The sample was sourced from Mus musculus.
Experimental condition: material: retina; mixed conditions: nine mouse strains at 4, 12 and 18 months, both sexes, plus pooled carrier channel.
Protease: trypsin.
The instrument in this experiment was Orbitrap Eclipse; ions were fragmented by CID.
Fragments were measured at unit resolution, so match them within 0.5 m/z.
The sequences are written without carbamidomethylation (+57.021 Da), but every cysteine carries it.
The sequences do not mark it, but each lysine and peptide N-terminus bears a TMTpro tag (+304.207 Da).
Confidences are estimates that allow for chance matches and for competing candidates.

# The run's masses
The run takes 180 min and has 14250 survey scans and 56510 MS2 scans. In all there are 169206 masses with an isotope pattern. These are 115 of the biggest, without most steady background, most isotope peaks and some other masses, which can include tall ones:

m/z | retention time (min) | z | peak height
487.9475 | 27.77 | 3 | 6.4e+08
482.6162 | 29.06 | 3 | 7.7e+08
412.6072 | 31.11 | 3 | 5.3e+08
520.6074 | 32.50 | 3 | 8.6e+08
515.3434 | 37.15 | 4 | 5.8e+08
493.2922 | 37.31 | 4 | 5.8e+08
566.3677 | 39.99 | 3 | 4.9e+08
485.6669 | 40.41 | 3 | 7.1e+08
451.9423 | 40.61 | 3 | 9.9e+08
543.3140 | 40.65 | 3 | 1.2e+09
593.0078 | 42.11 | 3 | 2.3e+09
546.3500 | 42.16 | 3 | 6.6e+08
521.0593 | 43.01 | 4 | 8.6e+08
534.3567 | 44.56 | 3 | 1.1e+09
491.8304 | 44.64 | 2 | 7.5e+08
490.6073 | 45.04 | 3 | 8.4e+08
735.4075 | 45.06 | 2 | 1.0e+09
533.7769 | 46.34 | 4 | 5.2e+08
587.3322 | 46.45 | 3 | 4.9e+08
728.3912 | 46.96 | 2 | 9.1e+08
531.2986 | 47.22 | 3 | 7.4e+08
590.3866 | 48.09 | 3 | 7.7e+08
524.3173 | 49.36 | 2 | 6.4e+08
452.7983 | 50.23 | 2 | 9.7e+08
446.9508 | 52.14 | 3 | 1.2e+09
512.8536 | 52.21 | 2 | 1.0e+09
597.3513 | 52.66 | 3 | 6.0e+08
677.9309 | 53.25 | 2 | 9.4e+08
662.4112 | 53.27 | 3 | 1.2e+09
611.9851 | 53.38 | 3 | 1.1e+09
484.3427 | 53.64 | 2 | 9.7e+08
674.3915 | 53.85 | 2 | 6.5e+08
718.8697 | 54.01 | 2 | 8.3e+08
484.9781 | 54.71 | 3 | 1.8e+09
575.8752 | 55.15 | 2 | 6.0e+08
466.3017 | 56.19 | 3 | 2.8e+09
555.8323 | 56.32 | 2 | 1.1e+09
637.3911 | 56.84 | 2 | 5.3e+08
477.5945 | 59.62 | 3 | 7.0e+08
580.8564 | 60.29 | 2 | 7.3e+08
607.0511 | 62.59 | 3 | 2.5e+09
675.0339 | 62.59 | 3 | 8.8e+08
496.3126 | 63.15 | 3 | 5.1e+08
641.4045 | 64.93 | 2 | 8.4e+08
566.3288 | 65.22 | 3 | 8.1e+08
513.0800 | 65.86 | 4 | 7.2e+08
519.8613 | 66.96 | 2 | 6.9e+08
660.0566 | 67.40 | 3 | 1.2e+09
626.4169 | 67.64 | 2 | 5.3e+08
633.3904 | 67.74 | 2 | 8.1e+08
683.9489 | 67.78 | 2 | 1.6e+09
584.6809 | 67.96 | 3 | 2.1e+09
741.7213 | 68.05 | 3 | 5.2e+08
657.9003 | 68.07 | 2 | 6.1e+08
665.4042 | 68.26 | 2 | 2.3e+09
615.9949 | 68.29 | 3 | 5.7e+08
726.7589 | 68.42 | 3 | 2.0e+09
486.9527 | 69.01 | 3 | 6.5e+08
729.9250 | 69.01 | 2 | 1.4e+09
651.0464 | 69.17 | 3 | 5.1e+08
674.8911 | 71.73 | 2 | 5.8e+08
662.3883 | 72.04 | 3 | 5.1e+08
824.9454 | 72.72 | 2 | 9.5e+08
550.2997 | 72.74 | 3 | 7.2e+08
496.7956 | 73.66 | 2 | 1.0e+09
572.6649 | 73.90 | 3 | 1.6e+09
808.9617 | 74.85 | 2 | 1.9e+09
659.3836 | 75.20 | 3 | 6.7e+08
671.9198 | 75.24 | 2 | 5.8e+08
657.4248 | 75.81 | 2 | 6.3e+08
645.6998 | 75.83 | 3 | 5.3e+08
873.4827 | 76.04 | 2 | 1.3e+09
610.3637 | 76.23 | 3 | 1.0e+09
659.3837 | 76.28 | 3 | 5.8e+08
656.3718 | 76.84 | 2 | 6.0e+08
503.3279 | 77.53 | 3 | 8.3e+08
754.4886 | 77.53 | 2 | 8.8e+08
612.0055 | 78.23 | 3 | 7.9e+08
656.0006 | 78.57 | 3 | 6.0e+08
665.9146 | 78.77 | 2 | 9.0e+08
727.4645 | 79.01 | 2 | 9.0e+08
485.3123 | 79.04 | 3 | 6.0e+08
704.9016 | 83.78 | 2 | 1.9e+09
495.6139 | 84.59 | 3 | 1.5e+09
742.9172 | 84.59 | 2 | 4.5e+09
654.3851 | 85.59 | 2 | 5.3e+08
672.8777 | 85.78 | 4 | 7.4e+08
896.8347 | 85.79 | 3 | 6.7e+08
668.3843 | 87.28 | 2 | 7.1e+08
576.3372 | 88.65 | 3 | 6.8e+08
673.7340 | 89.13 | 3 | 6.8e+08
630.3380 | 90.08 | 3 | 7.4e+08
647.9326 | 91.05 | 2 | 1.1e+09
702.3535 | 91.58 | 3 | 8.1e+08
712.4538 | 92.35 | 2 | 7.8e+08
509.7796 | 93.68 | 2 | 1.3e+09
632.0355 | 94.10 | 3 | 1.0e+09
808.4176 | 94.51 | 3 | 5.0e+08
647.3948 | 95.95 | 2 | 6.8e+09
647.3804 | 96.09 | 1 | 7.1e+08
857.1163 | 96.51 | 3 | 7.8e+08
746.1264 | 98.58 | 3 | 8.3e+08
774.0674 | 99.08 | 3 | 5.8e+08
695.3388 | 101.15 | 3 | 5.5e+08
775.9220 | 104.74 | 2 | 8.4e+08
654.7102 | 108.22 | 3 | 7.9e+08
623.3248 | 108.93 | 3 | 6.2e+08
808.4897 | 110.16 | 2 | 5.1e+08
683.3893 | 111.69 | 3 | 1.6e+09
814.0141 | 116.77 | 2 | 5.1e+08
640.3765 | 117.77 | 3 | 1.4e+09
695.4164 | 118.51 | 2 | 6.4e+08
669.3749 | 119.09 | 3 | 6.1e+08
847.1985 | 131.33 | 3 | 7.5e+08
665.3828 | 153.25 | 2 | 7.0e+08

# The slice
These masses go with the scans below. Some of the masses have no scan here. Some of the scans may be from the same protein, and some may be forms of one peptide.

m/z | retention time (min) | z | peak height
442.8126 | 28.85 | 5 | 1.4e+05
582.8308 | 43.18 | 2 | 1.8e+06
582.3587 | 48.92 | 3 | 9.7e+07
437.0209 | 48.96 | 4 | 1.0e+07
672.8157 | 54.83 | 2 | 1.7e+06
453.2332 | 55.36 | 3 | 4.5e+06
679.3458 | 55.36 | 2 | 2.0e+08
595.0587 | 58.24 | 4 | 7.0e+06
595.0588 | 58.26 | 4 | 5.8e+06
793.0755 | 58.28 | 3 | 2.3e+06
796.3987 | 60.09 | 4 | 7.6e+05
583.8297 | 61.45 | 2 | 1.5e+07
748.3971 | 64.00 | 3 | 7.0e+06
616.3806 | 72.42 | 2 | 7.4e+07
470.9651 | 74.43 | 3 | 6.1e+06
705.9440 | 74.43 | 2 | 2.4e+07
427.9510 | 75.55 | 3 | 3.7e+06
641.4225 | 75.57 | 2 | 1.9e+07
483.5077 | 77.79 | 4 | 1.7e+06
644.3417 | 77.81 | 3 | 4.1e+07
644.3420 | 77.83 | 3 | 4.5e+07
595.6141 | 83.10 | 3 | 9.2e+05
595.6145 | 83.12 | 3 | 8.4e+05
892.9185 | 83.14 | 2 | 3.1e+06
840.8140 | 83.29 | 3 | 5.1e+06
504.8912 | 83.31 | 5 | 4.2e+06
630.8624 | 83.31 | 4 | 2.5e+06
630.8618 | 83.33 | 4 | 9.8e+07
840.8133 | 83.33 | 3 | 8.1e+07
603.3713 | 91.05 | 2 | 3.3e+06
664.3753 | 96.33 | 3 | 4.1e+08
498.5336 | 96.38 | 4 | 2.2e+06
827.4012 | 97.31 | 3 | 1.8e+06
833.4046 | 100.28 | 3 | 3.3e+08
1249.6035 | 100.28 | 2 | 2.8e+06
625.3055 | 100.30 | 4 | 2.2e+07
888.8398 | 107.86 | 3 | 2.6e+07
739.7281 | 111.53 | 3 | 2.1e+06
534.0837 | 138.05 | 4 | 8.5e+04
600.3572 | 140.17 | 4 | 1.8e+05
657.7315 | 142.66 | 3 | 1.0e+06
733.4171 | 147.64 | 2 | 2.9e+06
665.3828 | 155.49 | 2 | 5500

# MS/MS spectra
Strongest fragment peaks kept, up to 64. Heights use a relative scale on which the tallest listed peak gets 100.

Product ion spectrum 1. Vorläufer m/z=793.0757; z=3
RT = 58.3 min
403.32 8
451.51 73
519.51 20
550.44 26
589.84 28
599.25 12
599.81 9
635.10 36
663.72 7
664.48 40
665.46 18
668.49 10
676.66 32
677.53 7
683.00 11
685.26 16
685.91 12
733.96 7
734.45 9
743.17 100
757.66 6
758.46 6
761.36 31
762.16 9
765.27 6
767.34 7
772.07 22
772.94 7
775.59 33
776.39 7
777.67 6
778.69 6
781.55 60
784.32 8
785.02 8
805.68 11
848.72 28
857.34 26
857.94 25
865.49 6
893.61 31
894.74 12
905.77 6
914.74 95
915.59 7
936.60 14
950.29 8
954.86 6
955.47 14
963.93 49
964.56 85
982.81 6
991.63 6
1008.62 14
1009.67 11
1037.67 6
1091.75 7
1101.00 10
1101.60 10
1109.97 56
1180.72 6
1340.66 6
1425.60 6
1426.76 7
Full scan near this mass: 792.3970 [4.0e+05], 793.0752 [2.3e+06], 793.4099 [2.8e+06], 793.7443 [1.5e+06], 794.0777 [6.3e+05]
Peak labels:
ion	m/z
y1 +K	451.51
y2 +V	550.44
y3 +N	664.48
y5 +TQ	893.61
y6 +D	1008.62
y8 +AT	1180.72
y9 +C	1340.66
b3 +IYS	668.49
b4²⁺ +H	403.32
b5 +M	936.60
b6 +T	1037.67
b6²⁺	519.51
b7²⁺ +C	599.25
b8²⁺ +A	635.10
b9²⁺ +T	685.26
b10²⁺ +D	743.17
b12²⁺ +TQ	857.34
b13²⁺ +N	914.74
b14²⁺ +V	963.93
y6-NH3	991.63
y7-H2O	1091.75
b9-H2O²⁺	676.66
b10-H2O²⁺	733.96
y3 iso1	665.46
y5 iso1	894.74
y6 iso1	1009.67
Assignment: IYSHMTCATDTQNVK, 0.99
Source protein: Guanine nucleotide-binding protein G(t) subunit alpha-1 (Gnat1, P20612) (or a close relative)

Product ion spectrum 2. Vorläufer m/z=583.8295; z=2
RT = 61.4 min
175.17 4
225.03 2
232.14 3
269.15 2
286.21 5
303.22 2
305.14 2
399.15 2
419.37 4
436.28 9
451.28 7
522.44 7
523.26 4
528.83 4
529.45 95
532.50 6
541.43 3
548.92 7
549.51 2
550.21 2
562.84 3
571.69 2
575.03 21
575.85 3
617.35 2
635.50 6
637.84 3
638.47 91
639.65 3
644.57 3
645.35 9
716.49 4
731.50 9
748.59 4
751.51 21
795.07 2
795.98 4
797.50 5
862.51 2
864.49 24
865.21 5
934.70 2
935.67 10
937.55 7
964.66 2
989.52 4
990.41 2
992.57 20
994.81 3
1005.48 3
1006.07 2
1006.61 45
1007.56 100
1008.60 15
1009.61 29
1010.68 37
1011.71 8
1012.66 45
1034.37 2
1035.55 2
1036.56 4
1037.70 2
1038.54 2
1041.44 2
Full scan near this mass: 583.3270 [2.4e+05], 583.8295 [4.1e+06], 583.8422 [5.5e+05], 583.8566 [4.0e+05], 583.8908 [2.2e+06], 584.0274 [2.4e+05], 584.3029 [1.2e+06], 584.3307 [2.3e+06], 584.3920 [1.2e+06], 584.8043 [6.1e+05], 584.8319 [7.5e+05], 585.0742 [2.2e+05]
Peak labels:
ion	m/z
y1 +R	175.17
y2 +Q	303.22
y4 +II	529.45
y5 +D	644.57
y6 +S	731.50
b1 +M	436.28
b3 +SD	638.47
b4 +I	751.51
b5 +I	864.49
b6 +Q	992.57
y2-NH3	286.21
a6	964.66
precursor-H2O²⁺	575.03
b3 iso1	639.65
Assignment: MSDIIQR, 0.99
Source protein: Guanine nucleotide-binding protein G(t) subunit alpha-1 (Gnat1, P20612)

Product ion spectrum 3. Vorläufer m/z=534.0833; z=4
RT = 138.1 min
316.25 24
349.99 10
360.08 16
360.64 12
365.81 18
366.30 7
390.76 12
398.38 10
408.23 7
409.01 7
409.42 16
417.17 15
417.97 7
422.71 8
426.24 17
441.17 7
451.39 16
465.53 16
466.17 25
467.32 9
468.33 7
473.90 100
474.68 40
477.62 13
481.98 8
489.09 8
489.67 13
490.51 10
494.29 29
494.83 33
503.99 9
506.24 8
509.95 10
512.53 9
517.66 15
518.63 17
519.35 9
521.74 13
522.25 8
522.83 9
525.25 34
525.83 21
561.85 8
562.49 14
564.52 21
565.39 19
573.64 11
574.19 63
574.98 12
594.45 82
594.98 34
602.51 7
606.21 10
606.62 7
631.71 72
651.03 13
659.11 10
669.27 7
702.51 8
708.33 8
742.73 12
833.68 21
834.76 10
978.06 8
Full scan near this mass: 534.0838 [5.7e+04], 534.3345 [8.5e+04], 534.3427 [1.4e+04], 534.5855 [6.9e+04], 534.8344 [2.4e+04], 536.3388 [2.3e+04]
Peak labels: no ion series assigned
Assignment: no confident match

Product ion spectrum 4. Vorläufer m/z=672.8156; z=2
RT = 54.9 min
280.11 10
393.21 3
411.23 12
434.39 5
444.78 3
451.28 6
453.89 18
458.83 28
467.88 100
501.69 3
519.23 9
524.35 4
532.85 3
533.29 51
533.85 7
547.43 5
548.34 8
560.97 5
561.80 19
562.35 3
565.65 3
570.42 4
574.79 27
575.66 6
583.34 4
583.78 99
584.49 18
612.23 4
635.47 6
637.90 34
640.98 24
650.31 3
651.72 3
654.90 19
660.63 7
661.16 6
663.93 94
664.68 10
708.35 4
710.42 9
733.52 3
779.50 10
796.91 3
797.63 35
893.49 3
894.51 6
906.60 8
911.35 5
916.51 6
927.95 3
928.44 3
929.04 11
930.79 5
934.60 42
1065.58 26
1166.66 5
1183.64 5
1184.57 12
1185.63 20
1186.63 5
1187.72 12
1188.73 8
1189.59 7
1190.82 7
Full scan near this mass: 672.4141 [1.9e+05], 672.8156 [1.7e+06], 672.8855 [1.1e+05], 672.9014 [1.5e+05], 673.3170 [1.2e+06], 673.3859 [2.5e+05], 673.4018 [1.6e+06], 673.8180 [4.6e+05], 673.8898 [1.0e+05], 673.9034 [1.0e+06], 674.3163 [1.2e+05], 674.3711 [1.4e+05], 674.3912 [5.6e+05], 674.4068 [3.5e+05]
Peak labels:
ion	m/z
y2 +TC	280.11
y3 +M	411.23
y4 +H	548.34
y7 +IYS	911.35
b1 +E	434.39
b2 +I	547.43
b3 +Y	710.42
b4 +S	797.63
b5 +H	934.60
b5²⁺	467.88
b6 +M	1065.58
b6²⁺	533.29
b7 +T	1166.66
b7²⁺	583.78
y3-H2O	393.21
y7-H2O	893.49
b4-H2O	779.50
b5-H2O	916.51
a5	906.60
precursor-H2O²⁺	663.93
precursor-NH3²⁺	664.68
Assignment: EIYSHMTC, 0.99
Source protein: Guanine nucleotide-binding protein G(t) subunit alpha-1 (Gnat1, P20612) (or a close relative)

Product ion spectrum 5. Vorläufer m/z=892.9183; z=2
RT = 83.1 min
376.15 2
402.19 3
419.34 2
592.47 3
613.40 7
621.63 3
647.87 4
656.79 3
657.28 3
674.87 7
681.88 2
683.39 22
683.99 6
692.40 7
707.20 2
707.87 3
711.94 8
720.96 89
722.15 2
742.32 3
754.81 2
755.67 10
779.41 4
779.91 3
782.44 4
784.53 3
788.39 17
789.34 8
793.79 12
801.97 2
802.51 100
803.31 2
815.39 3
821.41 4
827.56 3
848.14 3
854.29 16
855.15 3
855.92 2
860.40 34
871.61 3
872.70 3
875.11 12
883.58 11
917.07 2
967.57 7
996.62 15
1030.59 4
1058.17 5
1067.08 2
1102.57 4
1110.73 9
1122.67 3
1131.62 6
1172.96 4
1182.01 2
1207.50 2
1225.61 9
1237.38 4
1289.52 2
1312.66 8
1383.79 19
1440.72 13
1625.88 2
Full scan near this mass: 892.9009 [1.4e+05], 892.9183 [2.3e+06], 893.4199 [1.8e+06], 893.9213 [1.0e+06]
Peak labels:
ion	m/z
y3 +GYY	402.19
y9	1030.59
b1 +A	376.15
b3 +SE	592.47
b4 +Y	755.67
b5 +Q	883.58
b6 +L	996.62
b7 +N	1110.73
b8 +D	1225.61
b9 +S	1312.66
b10 +A	1383.79
b11 +G	1440.72
y6-H2O	657.28
b8-H2O	1207.50
Assignment: ASEYQLNDSAGYY, 0.99
Source protein: Guanine nucleotide-binding protein G(t) subunit alpha-1 (Gnat1, P20612)

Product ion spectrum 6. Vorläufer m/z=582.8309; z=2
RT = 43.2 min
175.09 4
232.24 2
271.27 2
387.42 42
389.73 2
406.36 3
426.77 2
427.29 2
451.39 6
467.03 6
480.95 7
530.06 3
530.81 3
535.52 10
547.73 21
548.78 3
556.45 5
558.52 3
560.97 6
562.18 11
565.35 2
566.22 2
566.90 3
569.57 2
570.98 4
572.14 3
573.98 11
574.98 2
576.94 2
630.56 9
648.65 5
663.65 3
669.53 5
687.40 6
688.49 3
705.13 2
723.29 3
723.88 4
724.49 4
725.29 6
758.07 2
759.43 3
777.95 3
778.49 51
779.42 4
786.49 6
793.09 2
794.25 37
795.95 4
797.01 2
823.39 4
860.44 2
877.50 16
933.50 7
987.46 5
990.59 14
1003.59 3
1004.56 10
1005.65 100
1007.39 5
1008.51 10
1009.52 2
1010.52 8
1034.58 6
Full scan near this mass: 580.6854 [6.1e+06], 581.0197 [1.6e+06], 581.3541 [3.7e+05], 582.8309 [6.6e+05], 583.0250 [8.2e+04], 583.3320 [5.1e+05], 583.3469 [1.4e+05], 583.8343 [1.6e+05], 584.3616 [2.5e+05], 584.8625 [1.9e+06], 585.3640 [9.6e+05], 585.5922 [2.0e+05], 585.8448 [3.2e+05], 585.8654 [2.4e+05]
Peak labels:
ion	m/z
y1 +R	175.09
y3 +VL	387.42
y5 +QD	630.56
y6 +E	759.43
b1 +T	406.36
b2 +E	535.52
b3 +Q	663.65
b4 +D	778.49
b5 +V	877.50
b6 +L	990.59
b5-NH3	860.44
precursor-H2O²⁺	573.98
b4 iso1	779.42
Assignment: TEQDVLR, 0.98
Source protein: Guanine nucleotide-binding protein G(t) subunit alpha-1 (Gnat1, P20612)

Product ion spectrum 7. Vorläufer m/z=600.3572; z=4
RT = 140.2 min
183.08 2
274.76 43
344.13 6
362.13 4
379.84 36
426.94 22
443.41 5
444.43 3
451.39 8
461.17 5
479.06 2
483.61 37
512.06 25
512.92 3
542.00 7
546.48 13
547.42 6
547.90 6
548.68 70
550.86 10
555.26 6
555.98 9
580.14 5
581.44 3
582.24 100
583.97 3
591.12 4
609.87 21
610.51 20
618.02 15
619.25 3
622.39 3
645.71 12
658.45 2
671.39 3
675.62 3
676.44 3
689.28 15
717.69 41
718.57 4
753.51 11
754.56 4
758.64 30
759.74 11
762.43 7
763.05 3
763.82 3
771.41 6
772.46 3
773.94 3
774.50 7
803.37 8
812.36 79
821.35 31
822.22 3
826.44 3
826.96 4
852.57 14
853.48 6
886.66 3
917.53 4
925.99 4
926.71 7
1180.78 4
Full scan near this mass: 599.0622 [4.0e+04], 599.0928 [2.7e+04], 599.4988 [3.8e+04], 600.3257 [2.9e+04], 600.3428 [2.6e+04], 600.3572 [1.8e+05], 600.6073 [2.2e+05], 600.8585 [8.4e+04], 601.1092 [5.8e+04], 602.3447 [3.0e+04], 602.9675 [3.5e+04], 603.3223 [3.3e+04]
Peak labels:
ion	m/z
y1 +K	451.39
y2 +P	548.68
y2²⁺	274.76
y4 +PL	758.64
y4²⁺	379.84
y8²⁺	609.87
y9²⁺ +A	645.71
y10²⁺ +S	689.28
y11²⁺ +G	717.69
y12²⁺ +L	773.94
b3 +LFG	622.39
b4 +M	753.51
b5 +V	852.57
b5²⁺	426.94
b6²⁺ +L	483.61
b7²⁺ +G	512.06
b9 +SA	1180.78
b13²⁺	821.35
b8-H2O²⁺	546.48
b9-H2O²⁺	582.24
b13-H2O²⁺	812.36
b4 iso1	754.56
y4 iso1	759.74
b5 iso1	853.48
Assignment: LFGMVLGSAPYTVPLPK, 0.99
Source protein: MICOS complex subunit Mic60 (Immt, Q8CAQ8)

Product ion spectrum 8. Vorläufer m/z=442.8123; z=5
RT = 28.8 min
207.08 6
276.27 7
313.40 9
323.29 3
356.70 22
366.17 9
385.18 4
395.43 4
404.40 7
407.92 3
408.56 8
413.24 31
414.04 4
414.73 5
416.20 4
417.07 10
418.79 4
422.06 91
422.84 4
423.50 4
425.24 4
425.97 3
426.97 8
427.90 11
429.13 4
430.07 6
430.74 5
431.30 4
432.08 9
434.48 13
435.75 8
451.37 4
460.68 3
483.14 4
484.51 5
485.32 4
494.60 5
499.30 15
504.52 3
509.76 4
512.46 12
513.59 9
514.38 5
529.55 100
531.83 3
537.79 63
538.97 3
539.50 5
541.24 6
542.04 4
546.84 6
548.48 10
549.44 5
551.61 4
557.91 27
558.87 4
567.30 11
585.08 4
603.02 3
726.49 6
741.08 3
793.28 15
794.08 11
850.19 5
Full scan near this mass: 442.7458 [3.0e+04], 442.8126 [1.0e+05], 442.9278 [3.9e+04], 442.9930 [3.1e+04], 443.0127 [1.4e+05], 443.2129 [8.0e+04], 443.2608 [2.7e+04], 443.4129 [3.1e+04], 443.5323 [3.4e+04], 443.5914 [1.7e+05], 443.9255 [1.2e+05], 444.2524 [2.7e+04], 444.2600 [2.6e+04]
Peak labels:
ion	m/z
y2 +TR	276.27
y3 +H	413.24
y4 +V	512.46
y5²⁺ +L	313.40
b1 +V	404.40
b6²⁺	548.48
b11²⁺	793.28
b12³⁺ +L	567.30
b11³⁺ or y9²⁺	529.55
y3 iso1	414.04
Assignment: VHCCPHGASCDLVHTR, 0.99
Source protein: Progranulin (Grn, P28798)

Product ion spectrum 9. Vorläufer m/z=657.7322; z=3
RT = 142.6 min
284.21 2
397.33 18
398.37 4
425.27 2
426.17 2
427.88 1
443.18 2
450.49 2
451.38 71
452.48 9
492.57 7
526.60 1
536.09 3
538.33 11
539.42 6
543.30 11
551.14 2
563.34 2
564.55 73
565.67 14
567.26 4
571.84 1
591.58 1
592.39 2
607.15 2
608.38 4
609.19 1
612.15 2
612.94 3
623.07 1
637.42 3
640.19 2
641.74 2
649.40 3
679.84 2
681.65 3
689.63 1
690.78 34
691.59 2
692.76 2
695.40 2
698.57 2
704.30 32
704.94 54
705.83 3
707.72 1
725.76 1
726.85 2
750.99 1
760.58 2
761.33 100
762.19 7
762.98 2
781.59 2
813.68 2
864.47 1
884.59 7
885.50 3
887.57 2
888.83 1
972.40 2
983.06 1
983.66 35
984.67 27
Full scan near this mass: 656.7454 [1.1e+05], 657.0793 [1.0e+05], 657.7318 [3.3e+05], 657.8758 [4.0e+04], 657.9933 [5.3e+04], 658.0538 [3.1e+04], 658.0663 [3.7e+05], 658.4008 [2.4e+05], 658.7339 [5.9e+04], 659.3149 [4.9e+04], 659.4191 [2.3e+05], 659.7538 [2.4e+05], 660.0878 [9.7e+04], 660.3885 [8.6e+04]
Peak labels:
ion	m/z
y1 +K	451.38
y2 +I	564.55
y5 +D(-h2o)II	887.57
y9²⁺	637.42
y11²⁺ +VF	760.58
b3 +FVF	698.57
b5 +DA	884.59
b6 +V	983.66
b6²⁺	492.57
b7²⁺ +T	543.30
b10²⁺ +D(-h2o)II	704.30
b11²⁺ +I	761.33
y1 iso1	452.48
y2 iso1	565.67
b5 iso1	885.50
b6 iso1	984.67
Assignment: FVFDAVTD(-h2o)IIIK, 0.75; or FVFDAVT(-h2o)DIIIK, 0.15
The site of the modification is ambiguous.
Source protein: Guanine nucleotide-binding protein G(t) subunit alpha-1 (Gnat1, P20612) (or a close relative)

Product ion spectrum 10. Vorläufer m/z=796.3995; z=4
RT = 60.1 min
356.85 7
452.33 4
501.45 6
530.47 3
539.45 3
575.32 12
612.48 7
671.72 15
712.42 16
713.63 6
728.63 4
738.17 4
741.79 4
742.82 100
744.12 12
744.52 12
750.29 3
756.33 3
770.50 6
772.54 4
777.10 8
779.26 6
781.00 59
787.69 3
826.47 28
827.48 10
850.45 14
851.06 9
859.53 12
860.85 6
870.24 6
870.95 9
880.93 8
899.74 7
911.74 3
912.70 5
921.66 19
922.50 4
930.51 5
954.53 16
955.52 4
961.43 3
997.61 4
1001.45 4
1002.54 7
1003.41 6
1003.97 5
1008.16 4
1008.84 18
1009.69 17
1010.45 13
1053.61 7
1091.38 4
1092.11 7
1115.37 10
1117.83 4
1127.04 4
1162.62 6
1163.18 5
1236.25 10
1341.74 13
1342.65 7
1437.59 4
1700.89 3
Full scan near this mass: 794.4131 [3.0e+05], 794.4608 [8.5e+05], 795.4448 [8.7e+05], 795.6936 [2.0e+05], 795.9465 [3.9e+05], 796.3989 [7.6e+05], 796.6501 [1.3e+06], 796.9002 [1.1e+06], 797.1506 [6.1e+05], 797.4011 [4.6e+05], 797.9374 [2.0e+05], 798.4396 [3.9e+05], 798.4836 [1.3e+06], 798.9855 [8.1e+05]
Peak labels:
ion	m/z
y5	575.32
y6 +H	712.42
y7 +F	859.53
y8 +A	930.51
y9 +A	1001.45
y13	1341.74
y13²⁺	671.72
y16²⁺ +PCT	850.45
y18²⁺ +PK	1115.37
y18³⁺	744.12
b1 +F	452.33
b2 +C	612.48
b4 +VD	826.47
b5 +Q	954.53
b7²⁺ +PK	742.82
b9²⁺ +PC	870.95
b10²⁺ +T	921.66
b15²⁺	1127.04
b16²⁺ +A	1162.62
b17²⁺ +F	1236.25
b4 iso1	827.48
b5 iso1	955.52
y13 iso1	1342.65
Assignment: FCVDQPKPCTPGGEAAFHGNTQR, 0.99
Source protein: Glutamate-rich protein 5 (Erich5, Q8K0S2)

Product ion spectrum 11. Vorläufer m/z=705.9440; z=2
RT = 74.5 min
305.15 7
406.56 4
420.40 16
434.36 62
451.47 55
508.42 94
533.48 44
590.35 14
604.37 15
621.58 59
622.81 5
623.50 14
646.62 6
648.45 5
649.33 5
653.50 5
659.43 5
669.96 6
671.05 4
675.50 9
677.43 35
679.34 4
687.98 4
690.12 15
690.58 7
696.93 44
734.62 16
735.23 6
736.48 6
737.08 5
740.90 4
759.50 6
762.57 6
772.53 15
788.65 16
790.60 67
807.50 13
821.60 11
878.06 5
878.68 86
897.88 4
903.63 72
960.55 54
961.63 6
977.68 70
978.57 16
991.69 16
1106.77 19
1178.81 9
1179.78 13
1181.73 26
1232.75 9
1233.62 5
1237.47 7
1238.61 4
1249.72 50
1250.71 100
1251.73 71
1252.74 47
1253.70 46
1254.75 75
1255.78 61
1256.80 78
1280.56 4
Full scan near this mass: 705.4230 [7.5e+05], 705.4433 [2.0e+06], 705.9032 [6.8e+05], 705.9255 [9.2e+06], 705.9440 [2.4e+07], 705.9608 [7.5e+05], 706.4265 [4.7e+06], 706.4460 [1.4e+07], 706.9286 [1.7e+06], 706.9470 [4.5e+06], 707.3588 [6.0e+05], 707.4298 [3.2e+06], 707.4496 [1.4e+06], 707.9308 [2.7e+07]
Peak labels:
ion	m/z
y1 +K	451.47
y2 +G	508.42
y3 +I	621.58
y4 +I	734.62
y5 +S	821.60
y6 +G	878.68
y7 +V	977.68
b1 +E	434.36
b2 +V	533.48
b3 +G	590.35
b4 +S	677.43
b5 +I	790.60
b6 +I	903.63
b7 +G	960.55
b4-H2O	659.43
b5-H2O	772.53
a5	762.57
precursor-H2O²⁺	696.93
b7 iso1	961.63
y7 iso1	978.57
Assignment: EVGSIIGK, 0.99
Source protein: Poly(rC)-binding protein 3 (Pcbp3, P57722) (or a close relative)

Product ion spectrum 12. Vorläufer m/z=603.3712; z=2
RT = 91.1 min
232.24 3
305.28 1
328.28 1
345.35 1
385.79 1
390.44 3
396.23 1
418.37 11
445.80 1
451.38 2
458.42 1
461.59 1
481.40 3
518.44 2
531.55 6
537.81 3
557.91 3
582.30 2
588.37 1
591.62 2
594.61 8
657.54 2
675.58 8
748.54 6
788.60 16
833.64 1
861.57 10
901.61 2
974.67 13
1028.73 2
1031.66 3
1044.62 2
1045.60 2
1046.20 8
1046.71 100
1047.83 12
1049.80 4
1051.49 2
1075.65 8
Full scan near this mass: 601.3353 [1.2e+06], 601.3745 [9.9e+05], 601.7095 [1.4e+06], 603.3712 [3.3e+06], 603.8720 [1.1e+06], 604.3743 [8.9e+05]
Peak labels:
ion	m/z
y2 +GR	232.24
y3 +I	345.35
y6 +GCI	675.58
y7 +I	788.60
b1 +L	418.37
b2 +I	531.55
b4 +GC	748.54
b5 +I	861.57
b6 +I	974.67
b7 +G	1031.66
a1	390.44
precursor-H2O²⁺	594.61
Assignment: LIGCIIGR, 0.99
Source protein: Poly(rC)-binding protein 3 (Pcbp3, P57722) (or a close relative)

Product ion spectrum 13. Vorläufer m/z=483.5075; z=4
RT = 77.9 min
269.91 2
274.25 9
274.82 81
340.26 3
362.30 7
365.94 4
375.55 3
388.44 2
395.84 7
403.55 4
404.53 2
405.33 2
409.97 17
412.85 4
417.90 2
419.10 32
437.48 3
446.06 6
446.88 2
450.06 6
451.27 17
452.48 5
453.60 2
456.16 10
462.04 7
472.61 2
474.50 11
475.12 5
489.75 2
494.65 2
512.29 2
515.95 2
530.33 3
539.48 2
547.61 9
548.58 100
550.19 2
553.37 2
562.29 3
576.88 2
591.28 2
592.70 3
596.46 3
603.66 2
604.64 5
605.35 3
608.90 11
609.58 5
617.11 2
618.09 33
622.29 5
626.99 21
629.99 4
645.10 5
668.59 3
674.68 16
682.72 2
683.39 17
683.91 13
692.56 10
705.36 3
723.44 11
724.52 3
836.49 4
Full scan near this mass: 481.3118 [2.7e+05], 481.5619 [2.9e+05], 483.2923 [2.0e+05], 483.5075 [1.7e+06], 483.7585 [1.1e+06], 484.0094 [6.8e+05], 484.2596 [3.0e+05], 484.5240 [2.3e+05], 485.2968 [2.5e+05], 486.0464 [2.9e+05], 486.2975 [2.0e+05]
Peak labels:
ion	m/z
y1 +K	451.27
y2²⁺ +P	274.82
b3 +MAD	622.29
b4 +T	723.44
b5 +I	836.49
b9²⁺	626.99
b10²⁺ +M	692.56
b4-H2O	705.36
b6-H2O²⁺	474.50
b9-H2O²⁺	618.09
b10-H2O²⁺	683.39
b5²⁺ or y5²⁺	419.10
y7²⁺ or y2	548.58
b4 iso1	724.52
Assignment: MADTIEEGTMPK, 0.99
Source protein: Guanine nucleotide-binding protein G(t) subunit alpha-1 (Gnat1, P20612)

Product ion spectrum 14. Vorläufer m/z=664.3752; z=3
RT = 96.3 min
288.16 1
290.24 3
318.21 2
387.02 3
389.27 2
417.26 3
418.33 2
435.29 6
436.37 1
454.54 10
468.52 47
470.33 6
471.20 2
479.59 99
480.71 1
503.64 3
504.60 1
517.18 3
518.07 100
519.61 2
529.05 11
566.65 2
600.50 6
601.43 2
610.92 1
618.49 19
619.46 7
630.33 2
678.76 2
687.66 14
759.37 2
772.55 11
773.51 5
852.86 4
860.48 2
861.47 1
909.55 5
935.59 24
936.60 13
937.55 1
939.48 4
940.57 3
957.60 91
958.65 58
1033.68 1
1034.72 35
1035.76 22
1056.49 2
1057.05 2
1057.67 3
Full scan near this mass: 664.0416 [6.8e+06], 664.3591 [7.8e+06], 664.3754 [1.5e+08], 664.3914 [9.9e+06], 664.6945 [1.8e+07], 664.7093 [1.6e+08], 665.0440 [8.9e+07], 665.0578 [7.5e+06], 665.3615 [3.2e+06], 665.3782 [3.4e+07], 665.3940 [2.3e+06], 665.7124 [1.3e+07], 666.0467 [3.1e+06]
Peak labels:
ion	m/z
y5	630.33
y6 +E	759.37
y7 +T	860.48
y8 +P	957.60
y8²⁺	479.59
y9²⁺ +V	529.05
y12²⁺ +PGY	687.66
b3 +LVT	618.49
b5 +PG	772.55
b6 +Y	935.59
b6²⁺	468.52
b7 +V	1034.72
b7²⁺	518.07
b8²⁺ +P	566.65
y8-H2O²⁺	470.33
b3-H2O	600.50
b3-H2O iso1	601.43
b3 iso1	619.46
b5 iso1	773.51
y7 iso1	861.47
b6 iso1	936.60
y8 iso1	958.65
b7 iso1	1035.76
Assignment: LVTPGYVPTEQDVLR, 0.99
Source protein: Guanine nucleotide-binding protein G(t) subunit alpha-1 (Gnat1, P20612)

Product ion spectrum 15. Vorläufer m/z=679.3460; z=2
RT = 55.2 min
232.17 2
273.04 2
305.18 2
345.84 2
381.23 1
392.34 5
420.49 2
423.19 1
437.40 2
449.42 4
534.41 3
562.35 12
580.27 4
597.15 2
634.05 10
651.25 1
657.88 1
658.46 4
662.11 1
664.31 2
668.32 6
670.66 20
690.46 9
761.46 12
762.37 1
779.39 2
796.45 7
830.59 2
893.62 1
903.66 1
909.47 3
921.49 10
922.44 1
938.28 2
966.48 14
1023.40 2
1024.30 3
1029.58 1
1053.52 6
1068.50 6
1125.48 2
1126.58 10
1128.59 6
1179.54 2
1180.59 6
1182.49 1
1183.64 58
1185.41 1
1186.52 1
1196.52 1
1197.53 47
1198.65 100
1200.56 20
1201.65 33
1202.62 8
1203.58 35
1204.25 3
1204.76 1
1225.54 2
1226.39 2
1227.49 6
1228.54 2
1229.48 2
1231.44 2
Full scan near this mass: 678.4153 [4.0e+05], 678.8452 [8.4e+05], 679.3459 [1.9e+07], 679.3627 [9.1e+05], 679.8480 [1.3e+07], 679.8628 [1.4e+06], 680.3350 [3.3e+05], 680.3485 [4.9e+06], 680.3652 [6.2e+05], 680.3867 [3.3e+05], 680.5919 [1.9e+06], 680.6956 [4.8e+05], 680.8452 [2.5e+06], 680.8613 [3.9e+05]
Peak labels:
ion	m/z
y3 +FDR	437.40
y5 +AC	668.32
y6 +Q	796.45
y7 +I	909.47
y8 +G	966.48
b1 +S	392.34
b2 +G	449.42
b3 +I	562.35
b4 +Q	690.46
b5 +A	761.46
b6 +C	921.49
b7 +F	1068.50
b8 +D	1183.64
y4-NH3	580.27
y6-NH3	779.39
a3	534.41
precursor-H2O²⁺	670.66
b5 iso1	762.37
b6 iso1	922.44
Assignment: SGIQACFDR, 0.99
Source protein: Guanine nucleotide-binding protein G(t) subunit alpha-1 (Gnat1, P20612)

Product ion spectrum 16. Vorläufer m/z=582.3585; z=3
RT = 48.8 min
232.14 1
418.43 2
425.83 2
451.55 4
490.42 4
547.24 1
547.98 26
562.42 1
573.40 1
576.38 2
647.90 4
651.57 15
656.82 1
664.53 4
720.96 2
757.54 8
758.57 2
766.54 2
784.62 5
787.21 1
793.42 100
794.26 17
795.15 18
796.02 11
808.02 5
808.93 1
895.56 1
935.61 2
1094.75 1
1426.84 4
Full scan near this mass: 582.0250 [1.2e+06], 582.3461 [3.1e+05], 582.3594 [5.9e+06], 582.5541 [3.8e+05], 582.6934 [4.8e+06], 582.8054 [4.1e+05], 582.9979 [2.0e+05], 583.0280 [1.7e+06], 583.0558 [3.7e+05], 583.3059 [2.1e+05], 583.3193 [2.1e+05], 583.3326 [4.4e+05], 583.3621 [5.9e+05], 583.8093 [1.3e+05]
Peak labels:
ion	m/z
y1 +K	451.55
y3 +AE	651.57
y4 +D	766.54
y5 +E	895.56
y6²⁺ +K	664.53
b1 +L	418.43
b3²⁺ +KE	490.42
b4 +D	1094.75
b4²⁺	547.98
b6²⁺ +AE	647.90
Assignment: LKEDAEK, 0.95; or KLEDAEK, 0.05
The fragments do not clearly separate these candidates.
Source protein: Guanine nucleotide-binding protein G(t) subunit alpha-1 (Gnat1, P20612)

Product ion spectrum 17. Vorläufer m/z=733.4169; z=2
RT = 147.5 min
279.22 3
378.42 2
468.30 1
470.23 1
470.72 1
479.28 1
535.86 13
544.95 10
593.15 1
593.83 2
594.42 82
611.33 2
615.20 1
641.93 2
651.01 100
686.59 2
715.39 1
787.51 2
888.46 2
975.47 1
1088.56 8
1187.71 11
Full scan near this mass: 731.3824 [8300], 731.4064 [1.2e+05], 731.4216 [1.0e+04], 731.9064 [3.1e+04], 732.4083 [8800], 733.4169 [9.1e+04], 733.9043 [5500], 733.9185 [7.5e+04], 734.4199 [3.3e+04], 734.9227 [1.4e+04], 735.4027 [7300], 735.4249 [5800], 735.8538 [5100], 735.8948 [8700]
Peak labels:
ion	m/z
y2 +LF	279.22
y3 +V	378.42
b1 +Y	468.30
b3 +FA	686.59
b4 +T	787.51
b5 +T	888.46
b6 +S	975.47
b7 +I	1088.56
b8 +V	1187.71
Assignment: YFATTSIVLF, 0.90
Source protein: Guanine nucleotide-binding protein G(t) subunit alpha-1 (Gnat1, P20612) (or a close relative)

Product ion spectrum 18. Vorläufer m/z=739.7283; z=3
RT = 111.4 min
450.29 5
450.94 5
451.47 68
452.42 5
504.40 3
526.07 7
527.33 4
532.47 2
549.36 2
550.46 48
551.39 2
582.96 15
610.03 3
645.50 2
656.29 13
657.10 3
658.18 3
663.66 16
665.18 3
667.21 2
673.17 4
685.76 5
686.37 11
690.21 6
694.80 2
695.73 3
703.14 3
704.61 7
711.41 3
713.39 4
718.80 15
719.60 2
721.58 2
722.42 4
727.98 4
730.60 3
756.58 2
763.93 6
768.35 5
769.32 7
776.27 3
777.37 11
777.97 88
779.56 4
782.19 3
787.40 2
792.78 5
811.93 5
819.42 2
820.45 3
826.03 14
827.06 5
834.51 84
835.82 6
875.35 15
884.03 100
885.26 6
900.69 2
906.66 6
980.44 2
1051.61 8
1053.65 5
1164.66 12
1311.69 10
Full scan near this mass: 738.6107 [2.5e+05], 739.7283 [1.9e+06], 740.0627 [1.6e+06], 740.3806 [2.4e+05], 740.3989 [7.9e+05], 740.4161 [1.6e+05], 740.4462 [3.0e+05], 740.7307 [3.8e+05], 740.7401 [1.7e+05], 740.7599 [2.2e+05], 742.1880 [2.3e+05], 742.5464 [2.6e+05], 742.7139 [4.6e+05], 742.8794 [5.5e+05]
Peak labels:
ion	m/z
y1 +K	451.47
y2 +V	550.46
y3 +L	663.66
y6 +FNE	1053.65
b4	768.35
b6 +PD	980.44
b7 +A	1051.61
b8 +L	1164.66
b8²⁺	582.96
b9 +F	1311.69
b9²⁺	656.29
b10²⁺ +N	713.39
b11²⁺ +E	777.97
b12²⁺ +L	834.51
b13²⁺ +V	884.03
y2-H2O	532.47
b13-H2O²⁺	875.35
y1 iso1	452.42
y2 iso1	551.39
Assignment: TDSCPDALFNELVK, 0.99
Source protein: Syntaxin-binding protein 1 (Stxbp1, O08599)

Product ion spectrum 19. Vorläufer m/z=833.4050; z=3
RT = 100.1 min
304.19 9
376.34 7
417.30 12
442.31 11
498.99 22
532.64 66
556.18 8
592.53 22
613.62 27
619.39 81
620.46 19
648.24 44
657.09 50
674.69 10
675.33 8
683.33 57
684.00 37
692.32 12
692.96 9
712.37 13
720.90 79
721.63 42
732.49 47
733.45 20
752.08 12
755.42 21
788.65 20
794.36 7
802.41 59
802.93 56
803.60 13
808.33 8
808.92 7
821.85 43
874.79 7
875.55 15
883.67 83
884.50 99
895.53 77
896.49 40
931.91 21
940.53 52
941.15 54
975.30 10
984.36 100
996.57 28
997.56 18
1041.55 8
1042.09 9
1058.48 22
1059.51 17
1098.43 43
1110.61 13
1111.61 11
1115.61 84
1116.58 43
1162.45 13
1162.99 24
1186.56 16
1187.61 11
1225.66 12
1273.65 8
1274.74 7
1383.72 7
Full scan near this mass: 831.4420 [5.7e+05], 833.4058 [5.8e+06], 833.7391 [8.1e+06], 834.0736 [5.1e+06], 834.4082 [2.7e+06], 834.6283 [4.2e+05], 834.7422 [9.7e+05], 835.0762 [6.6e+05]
Relative to scan 5, the neutral mass is about 713.37 Da heavier. The peaks in common include scan 5's b1, b3, b4, b6, b7, b8 and b10. Moved by the same mass: scan 5's y3 to 1115.61 (y9 here).
Peak labels:
ion	m/z
y2 +ER	304.19
y3 +L	417.30
y5 +SD	619.39
y6 +L	732.49
y7 +Y	895.53
y8 +Y	1058.48
y9 +G	1115.61
y10 +A	1186.56
y11 +S	1273.65
y13²⁺ +ND	752.08
y14²⁺ +L	808.33
b1 +A	376.34
b3 +SE	592.53
b4 +Y	755.42
b5²⁺ +Q	442.31
b6 +L	996.57
b6²⁺	498.99
b7 +N	1110.61
b8 +D	1225.66
b8²⁺	613.62
b9²⁺ +S	657.09
b10 +A	1383.72
b10²⁺	692.32
b11²⁺ +G	720.90
b12²⁺ +Y	802.41
b14²⁺ +YL	940.53
b15²⁺ +S	984.36
b17²⁺ +DL	1098.43
b18²⁺ +E	1162.99
b10-H2O²⁺	683.33
b13-H2O²⁺	874.79
b15-H2O²⁺	975.30
b5 or b13²⁺	883.67
b16²⁺ or y8-NH3	1041.55
y5 iso1	620.46
y6 iso1	733.45
y7 iso1	896.49
b6 iso1	997.56
y8 iso1	1059.51
b7 iso1	1111.61
y9 iso1	1116.58
y10 iso1	1187.61
y11 iso1	1274.74
Assignment: ASEYQLNDSAGYYLSDLER, 0.99
Source protein: Guanine nucleotide-binding protein G(t) subunit alpha-1 (Gnat1, P20612)

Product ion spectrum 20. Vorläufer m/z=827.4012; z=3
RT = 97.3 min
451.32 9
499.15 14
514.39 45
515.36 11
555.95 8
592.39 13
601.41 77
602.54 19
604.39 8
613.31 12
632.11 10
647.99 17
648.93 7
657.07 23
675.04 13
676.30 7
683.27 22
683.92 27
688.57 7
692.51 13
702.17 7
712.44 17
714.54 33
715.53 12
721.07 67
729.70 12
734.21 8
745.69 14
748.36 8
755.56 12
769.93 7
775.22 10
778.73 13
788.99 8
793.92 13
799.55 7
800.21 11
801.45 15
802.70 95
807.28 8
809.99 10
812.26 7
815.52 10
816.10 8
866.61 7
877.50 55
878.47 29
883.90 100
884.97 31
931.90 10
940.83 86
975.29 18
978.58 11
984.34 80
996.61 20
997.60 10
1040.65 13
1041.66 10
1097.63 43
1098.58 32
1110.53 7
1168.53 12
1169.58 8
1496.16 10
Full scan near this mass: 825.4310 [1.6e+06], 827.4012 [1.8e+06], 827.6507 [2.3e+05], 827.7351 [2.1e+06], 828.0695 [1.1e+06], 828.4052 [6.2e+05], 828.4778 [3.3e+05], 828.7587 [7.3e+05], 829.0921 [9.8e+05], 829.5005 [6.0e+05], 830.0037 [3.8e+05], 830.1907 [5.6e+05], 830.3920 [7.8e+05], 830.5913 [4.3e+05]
Peak labels:
ion	m/z
y4	514.39
y5 +S	601.41
y6 +L	714.54
y7 +Y	877.50
y8 +Y	1040.65
y9 +G	1097.63
y10 +A	1168.53
y14²⁺	799.55
b3 +ASE	592.39
b4 +Y	755.56
b6 +QL	996.61
b7 +N	1110.53
b7²⁺	555.95
b9²⁺ +DS	657.07
b10²⁺ +A	692.51
b11²⁺ +G	721.07
b12²⁺ +Y	802.70
b13²⁺ +Y	883.90
b14²⁺ +L	940.83
b15²⁺ +S	984.34
b5-NH3	866.61
b6-H2O	978.58
b9-H2O²⁺	647.99
b15-H2O²⁺	975.29
y4 iso1	515.36
y5 iso1	602.54
y6 iso1	715.53
y7 iso1	878.47
b6 iso1	997.60
y9 iso1	1098.58
y10 iso1	1169.58
Assignment: ASEYQLNDSAGYYLSDLE(-h2o)R, 0.45; or ASEYQLNDSAGYYLSD(-h2o)LER, 0.30; or ASEYQLNDSAGYYLS(-h2o)DLER, 0.10
The site of the modification is ambiguous.
Source protein: Guanine nucleotide-binding protein G(t) subunit alpha-1 (Gnat1, P20612)

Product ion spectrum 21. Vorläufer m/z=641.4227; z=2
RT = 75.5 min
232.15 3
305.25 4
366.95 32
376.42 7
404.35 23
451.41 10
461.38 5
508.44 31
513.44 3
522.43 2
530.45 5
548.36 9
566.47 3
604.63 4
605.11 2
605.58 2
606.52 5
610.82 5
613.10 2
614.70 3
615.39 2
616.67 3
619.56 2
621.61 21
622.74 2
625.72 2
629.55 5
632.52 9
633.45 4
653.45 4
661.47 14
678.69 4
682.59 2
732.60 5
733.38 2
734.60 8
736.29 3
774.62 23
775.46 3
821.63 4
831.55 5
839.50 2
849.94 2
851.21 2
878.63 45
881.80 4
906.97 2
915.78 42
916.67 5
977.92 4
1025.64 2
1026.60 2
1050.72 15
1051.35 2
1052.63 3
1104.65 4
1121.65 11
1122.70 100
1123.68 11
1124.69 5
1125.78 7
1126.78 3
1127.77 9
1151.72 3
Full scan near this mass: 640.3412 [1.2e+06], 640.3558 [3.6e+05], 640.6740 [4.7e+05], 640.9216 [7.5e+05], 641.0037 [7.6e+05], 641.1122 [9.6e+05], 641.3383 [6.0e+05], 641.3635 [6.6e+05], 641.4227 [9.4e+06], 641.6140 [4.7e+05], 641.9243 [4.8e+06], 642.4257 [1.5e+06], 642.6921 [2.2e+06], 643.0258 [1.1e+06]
Relative to scan 11, this peptide measures about 129.04 Da lighter. The peaks in common include that scan's y1, y2, y3, y4, y5 and y6. Moved by the same mass: that scan's b2 to 404.35 (b1 here), b3 to 461.38 (b2 here), b4 to 548.36 (b3 here), b5 to 661.47 (b4 here), b6 to 774.62 (b5 here).
Peak labels:
ion	m/z
y1 +K	451.41
y2 +G	508.44
y3 +I	621.61
y4 +I	734.60
y5 +S	821.63
y6 +G	878.63
b1 +V	404.35
b2 +G	461.38
b3 +S	548.36
b4 +I	661.47
b5 +I	774.62
b6 +G	831.55
b3-H2O	530.45
a1	376.42
precursor-H2O²⁺	632.52
y3 iso1	622.74
b5 iso1	775.46
Assignment: VGSIIGK, 0.99
Source protein: Poly(rC)-binding protein 3 (Pcbp3, P57722) (or a close relative)

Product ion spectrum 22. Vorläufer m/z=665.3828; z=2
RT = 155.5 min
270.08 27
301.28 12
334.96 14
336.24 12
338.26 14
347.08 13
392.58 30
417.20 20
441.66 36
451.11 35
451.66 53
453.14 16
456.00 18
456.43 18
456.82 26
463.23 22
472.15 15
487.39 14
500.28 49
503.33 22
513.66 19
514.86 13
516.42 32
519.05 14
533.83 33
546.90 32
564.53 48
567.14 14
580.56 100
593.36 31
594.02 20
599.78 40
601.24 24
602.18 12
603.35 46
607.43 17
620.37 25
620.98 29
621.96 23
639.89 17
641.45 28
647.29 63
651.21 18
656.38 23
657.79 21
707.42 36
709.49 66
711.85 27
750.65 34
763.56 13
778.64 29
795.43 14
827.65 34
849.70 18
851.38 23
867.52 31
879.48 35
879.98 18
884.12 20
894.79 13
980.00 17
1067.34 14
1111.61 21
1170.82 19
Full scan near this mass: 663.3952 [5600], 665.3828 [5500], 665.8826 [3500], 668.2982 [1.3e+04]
Peak labels: no ion series assigned
Assignment: none found

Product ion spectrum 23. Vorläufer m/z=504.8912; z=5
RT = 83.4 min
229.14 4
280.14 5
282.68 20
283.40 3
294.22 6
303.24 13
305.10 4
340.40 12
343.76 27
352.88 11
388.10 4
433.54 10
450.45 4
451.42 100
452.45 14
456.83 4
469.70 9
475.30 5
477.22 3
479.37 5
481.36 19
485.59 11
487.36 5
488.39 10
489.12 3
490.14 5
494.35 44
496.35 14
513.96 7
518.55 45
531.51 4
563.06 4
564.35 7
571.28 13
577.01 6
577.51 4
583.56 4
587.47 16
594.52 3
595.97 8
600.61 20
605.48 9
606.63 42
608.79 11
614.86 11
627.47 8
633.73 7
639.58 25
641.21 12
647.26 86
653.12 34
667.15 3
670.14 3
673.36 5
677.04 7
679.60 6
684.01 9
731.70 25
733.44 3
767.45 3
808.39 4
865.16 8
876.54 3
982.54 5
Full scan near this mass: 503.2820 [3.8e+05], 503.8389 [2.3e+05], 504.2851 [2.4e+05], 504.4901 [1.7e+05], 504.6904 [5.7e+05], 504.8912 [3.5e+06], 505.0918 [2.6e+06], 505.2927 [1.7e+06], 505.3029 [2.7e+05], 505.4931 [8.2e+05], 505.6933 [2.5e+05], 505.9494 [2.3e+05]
Peak labels:
ion	m/z
y1 +K	451.42
y2 +L	564.35
y2²⁺	282.68
y3 +D	679.60
y3²⁺	340.40
y14³⁺	606.63
y15³⁺ +V	639.58
b3 +QAT	605.48
b3²⁺	303.24
b4²⁺ +V	352.88
b6 +GD	876.54
b7²⁺ +V	488.39
b9²⁺ +NT	595.97
b10²⁺ +D	653.12
b11²⁺ +R	731.70
b13²⁺ +PG	808.39
b14²⁺ +L	865.16
b2-NH3	487.36
y1 iso1	452.45
Assignment: QATVGDVNTDRPGLLDLK, 0.99
Source protein: Acyl-CoA-binding protein (Dbi, P31786)

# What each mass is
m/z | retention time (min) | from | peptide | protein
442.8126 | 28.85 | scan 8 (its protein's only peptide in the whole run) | VHCCPHGASCDLVHTR | Grn (rests on one peptide)
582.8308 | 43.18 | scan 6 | TEQDVLR | Gnat1
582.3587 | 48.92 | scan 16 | LKEDAEK | Gnat1
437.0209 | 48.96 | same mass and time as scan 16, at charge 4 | LKEDAEK | Gnat1
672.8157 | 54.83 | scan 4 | EIYSHMTC | Gnat1 (or a close relative)
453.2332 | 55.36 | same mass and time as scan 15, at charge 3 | SGIQACFDR | Gnat1
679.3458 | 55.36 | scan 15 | SGIQACFDR | Gnat1
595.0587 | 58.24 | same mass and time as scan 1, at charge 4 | IYSHMTCATDTQNVK | Gnat1 (or a close relative)
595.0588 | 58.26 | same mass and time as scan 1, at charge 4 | IYSHMTCATDTQNVK | Gnat1 (or a close relative)
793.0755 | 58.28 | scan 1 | IYSHMTCATDTQNVK | Gnat1 (or a close relative)
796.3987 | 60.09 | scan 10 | FCVDQPKPCTPGGEAAFHGNTQR | Erich5
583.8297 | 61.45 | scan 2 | MSDIIQR | Gnat1
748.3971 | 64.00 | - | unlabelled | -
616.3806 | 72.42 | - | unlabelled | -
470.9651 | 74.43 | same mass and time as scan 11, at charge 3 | EVGSIIGK | Pcbp3 (or a close relative)
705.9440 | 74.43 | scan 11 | EVGSIIGK | Pcbp3 (or a close relative)
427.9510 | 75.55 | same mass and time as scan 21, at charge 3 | VGSIIGK | Pcbp3 (or a close relative)
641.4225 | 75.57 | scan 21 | VGSIIGK | Pcbp3 (or a close relative)
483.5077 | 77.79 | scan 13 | MADTIEEGTMPK | Gnat1
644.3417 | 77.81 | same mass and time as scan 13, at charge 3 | MADTIEEGTMPK | Gnat1
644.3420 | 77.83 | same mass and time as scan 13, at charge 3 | MADTIEEGTMPK | Gnat1
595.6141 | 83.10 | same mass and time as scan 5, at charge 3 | ASEYQLNDSAGYY | Gnat1
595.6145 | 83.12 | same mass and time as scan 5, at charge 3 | ASEYQLNDSAGYY | Gnat1
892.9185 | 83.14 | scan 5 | ASEYQLNDSAGYY | Gnat1
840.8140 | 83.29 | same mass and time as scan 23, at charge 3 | QATVGDVNTDRPGLLDLK | Dbi
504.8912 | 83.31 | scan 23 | QATVGDVNTDRPGLLDLK | Dbi
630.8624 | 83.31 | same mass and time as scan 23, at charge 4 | QATVGDVNTDRPGLLDLK | Dbi
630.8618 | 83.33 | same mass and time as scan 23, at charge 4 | QATVGDVNTDRPGLLDLK | Dbi
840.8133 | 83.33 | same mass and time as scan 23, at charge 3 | QATVGDVNTDRPGLLDLK | Dbi
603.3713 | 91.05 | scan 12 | LIGCIIGR | Pcbp3 (or a close relative)
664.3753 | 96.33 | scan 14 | LVTPGYVPTEQDVLR | Gnat1
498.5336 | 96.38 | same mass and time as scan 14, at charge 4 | LVTPGYVPTEQDVLR | Gnat1
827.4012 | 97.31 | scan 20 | ASEYQLNDSAGYYLSDLE(-h2o)R (site uncertain) | Gnat1
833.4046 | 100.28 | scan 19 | ASEYQLNDSAGYYLSDLER | Gnat1
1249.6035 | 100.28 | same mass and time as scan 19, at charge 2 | ASEYQLNDSAGYYLSDLER | Gnat1
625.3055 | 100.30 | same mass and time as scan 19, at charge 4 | ASEYQLNDSAGYYLSDLER | Gnat1
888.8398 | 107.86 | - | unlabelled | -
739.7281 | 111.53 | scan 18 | TDSCPDALFNELVK | Stxbp1
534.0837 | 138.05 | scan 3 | unlabelled | -
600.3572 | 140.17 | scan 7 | LFGMVLGSAPYTVPLPK | Immt
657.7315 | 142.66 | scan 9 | FVFDAVTD(-h2o)IIIK (site uncertain) | Gnat1 (or a close relative)
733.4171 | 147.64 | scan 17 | YFATTSIVLF | Gnat1 (or a close relative)
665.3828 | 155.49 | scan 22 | unlabelled | -

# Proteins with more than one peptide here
- Scans 1, 2, 4, 5, 6, 9, 13, 14, 15, 16, 17, 19 and 20: 12 peptides of Guanine nucleotide-binding protein G(t) subunit alpha-1 (Gnat1, P20612). These scans cover residues 19-25, 106-117, 119-125, 130-172, 254-263 and 314-341 of its 350 residues. 4 of the peptides could also come from a close relative.
- Scans 11, 12 and 21: 3 peptides of Poly(rC)-binding protein 3 (Pcbp3, P57722). These scans cover residues 56-63 and 304-311 of its 371 residues. Each could also come from a close relative.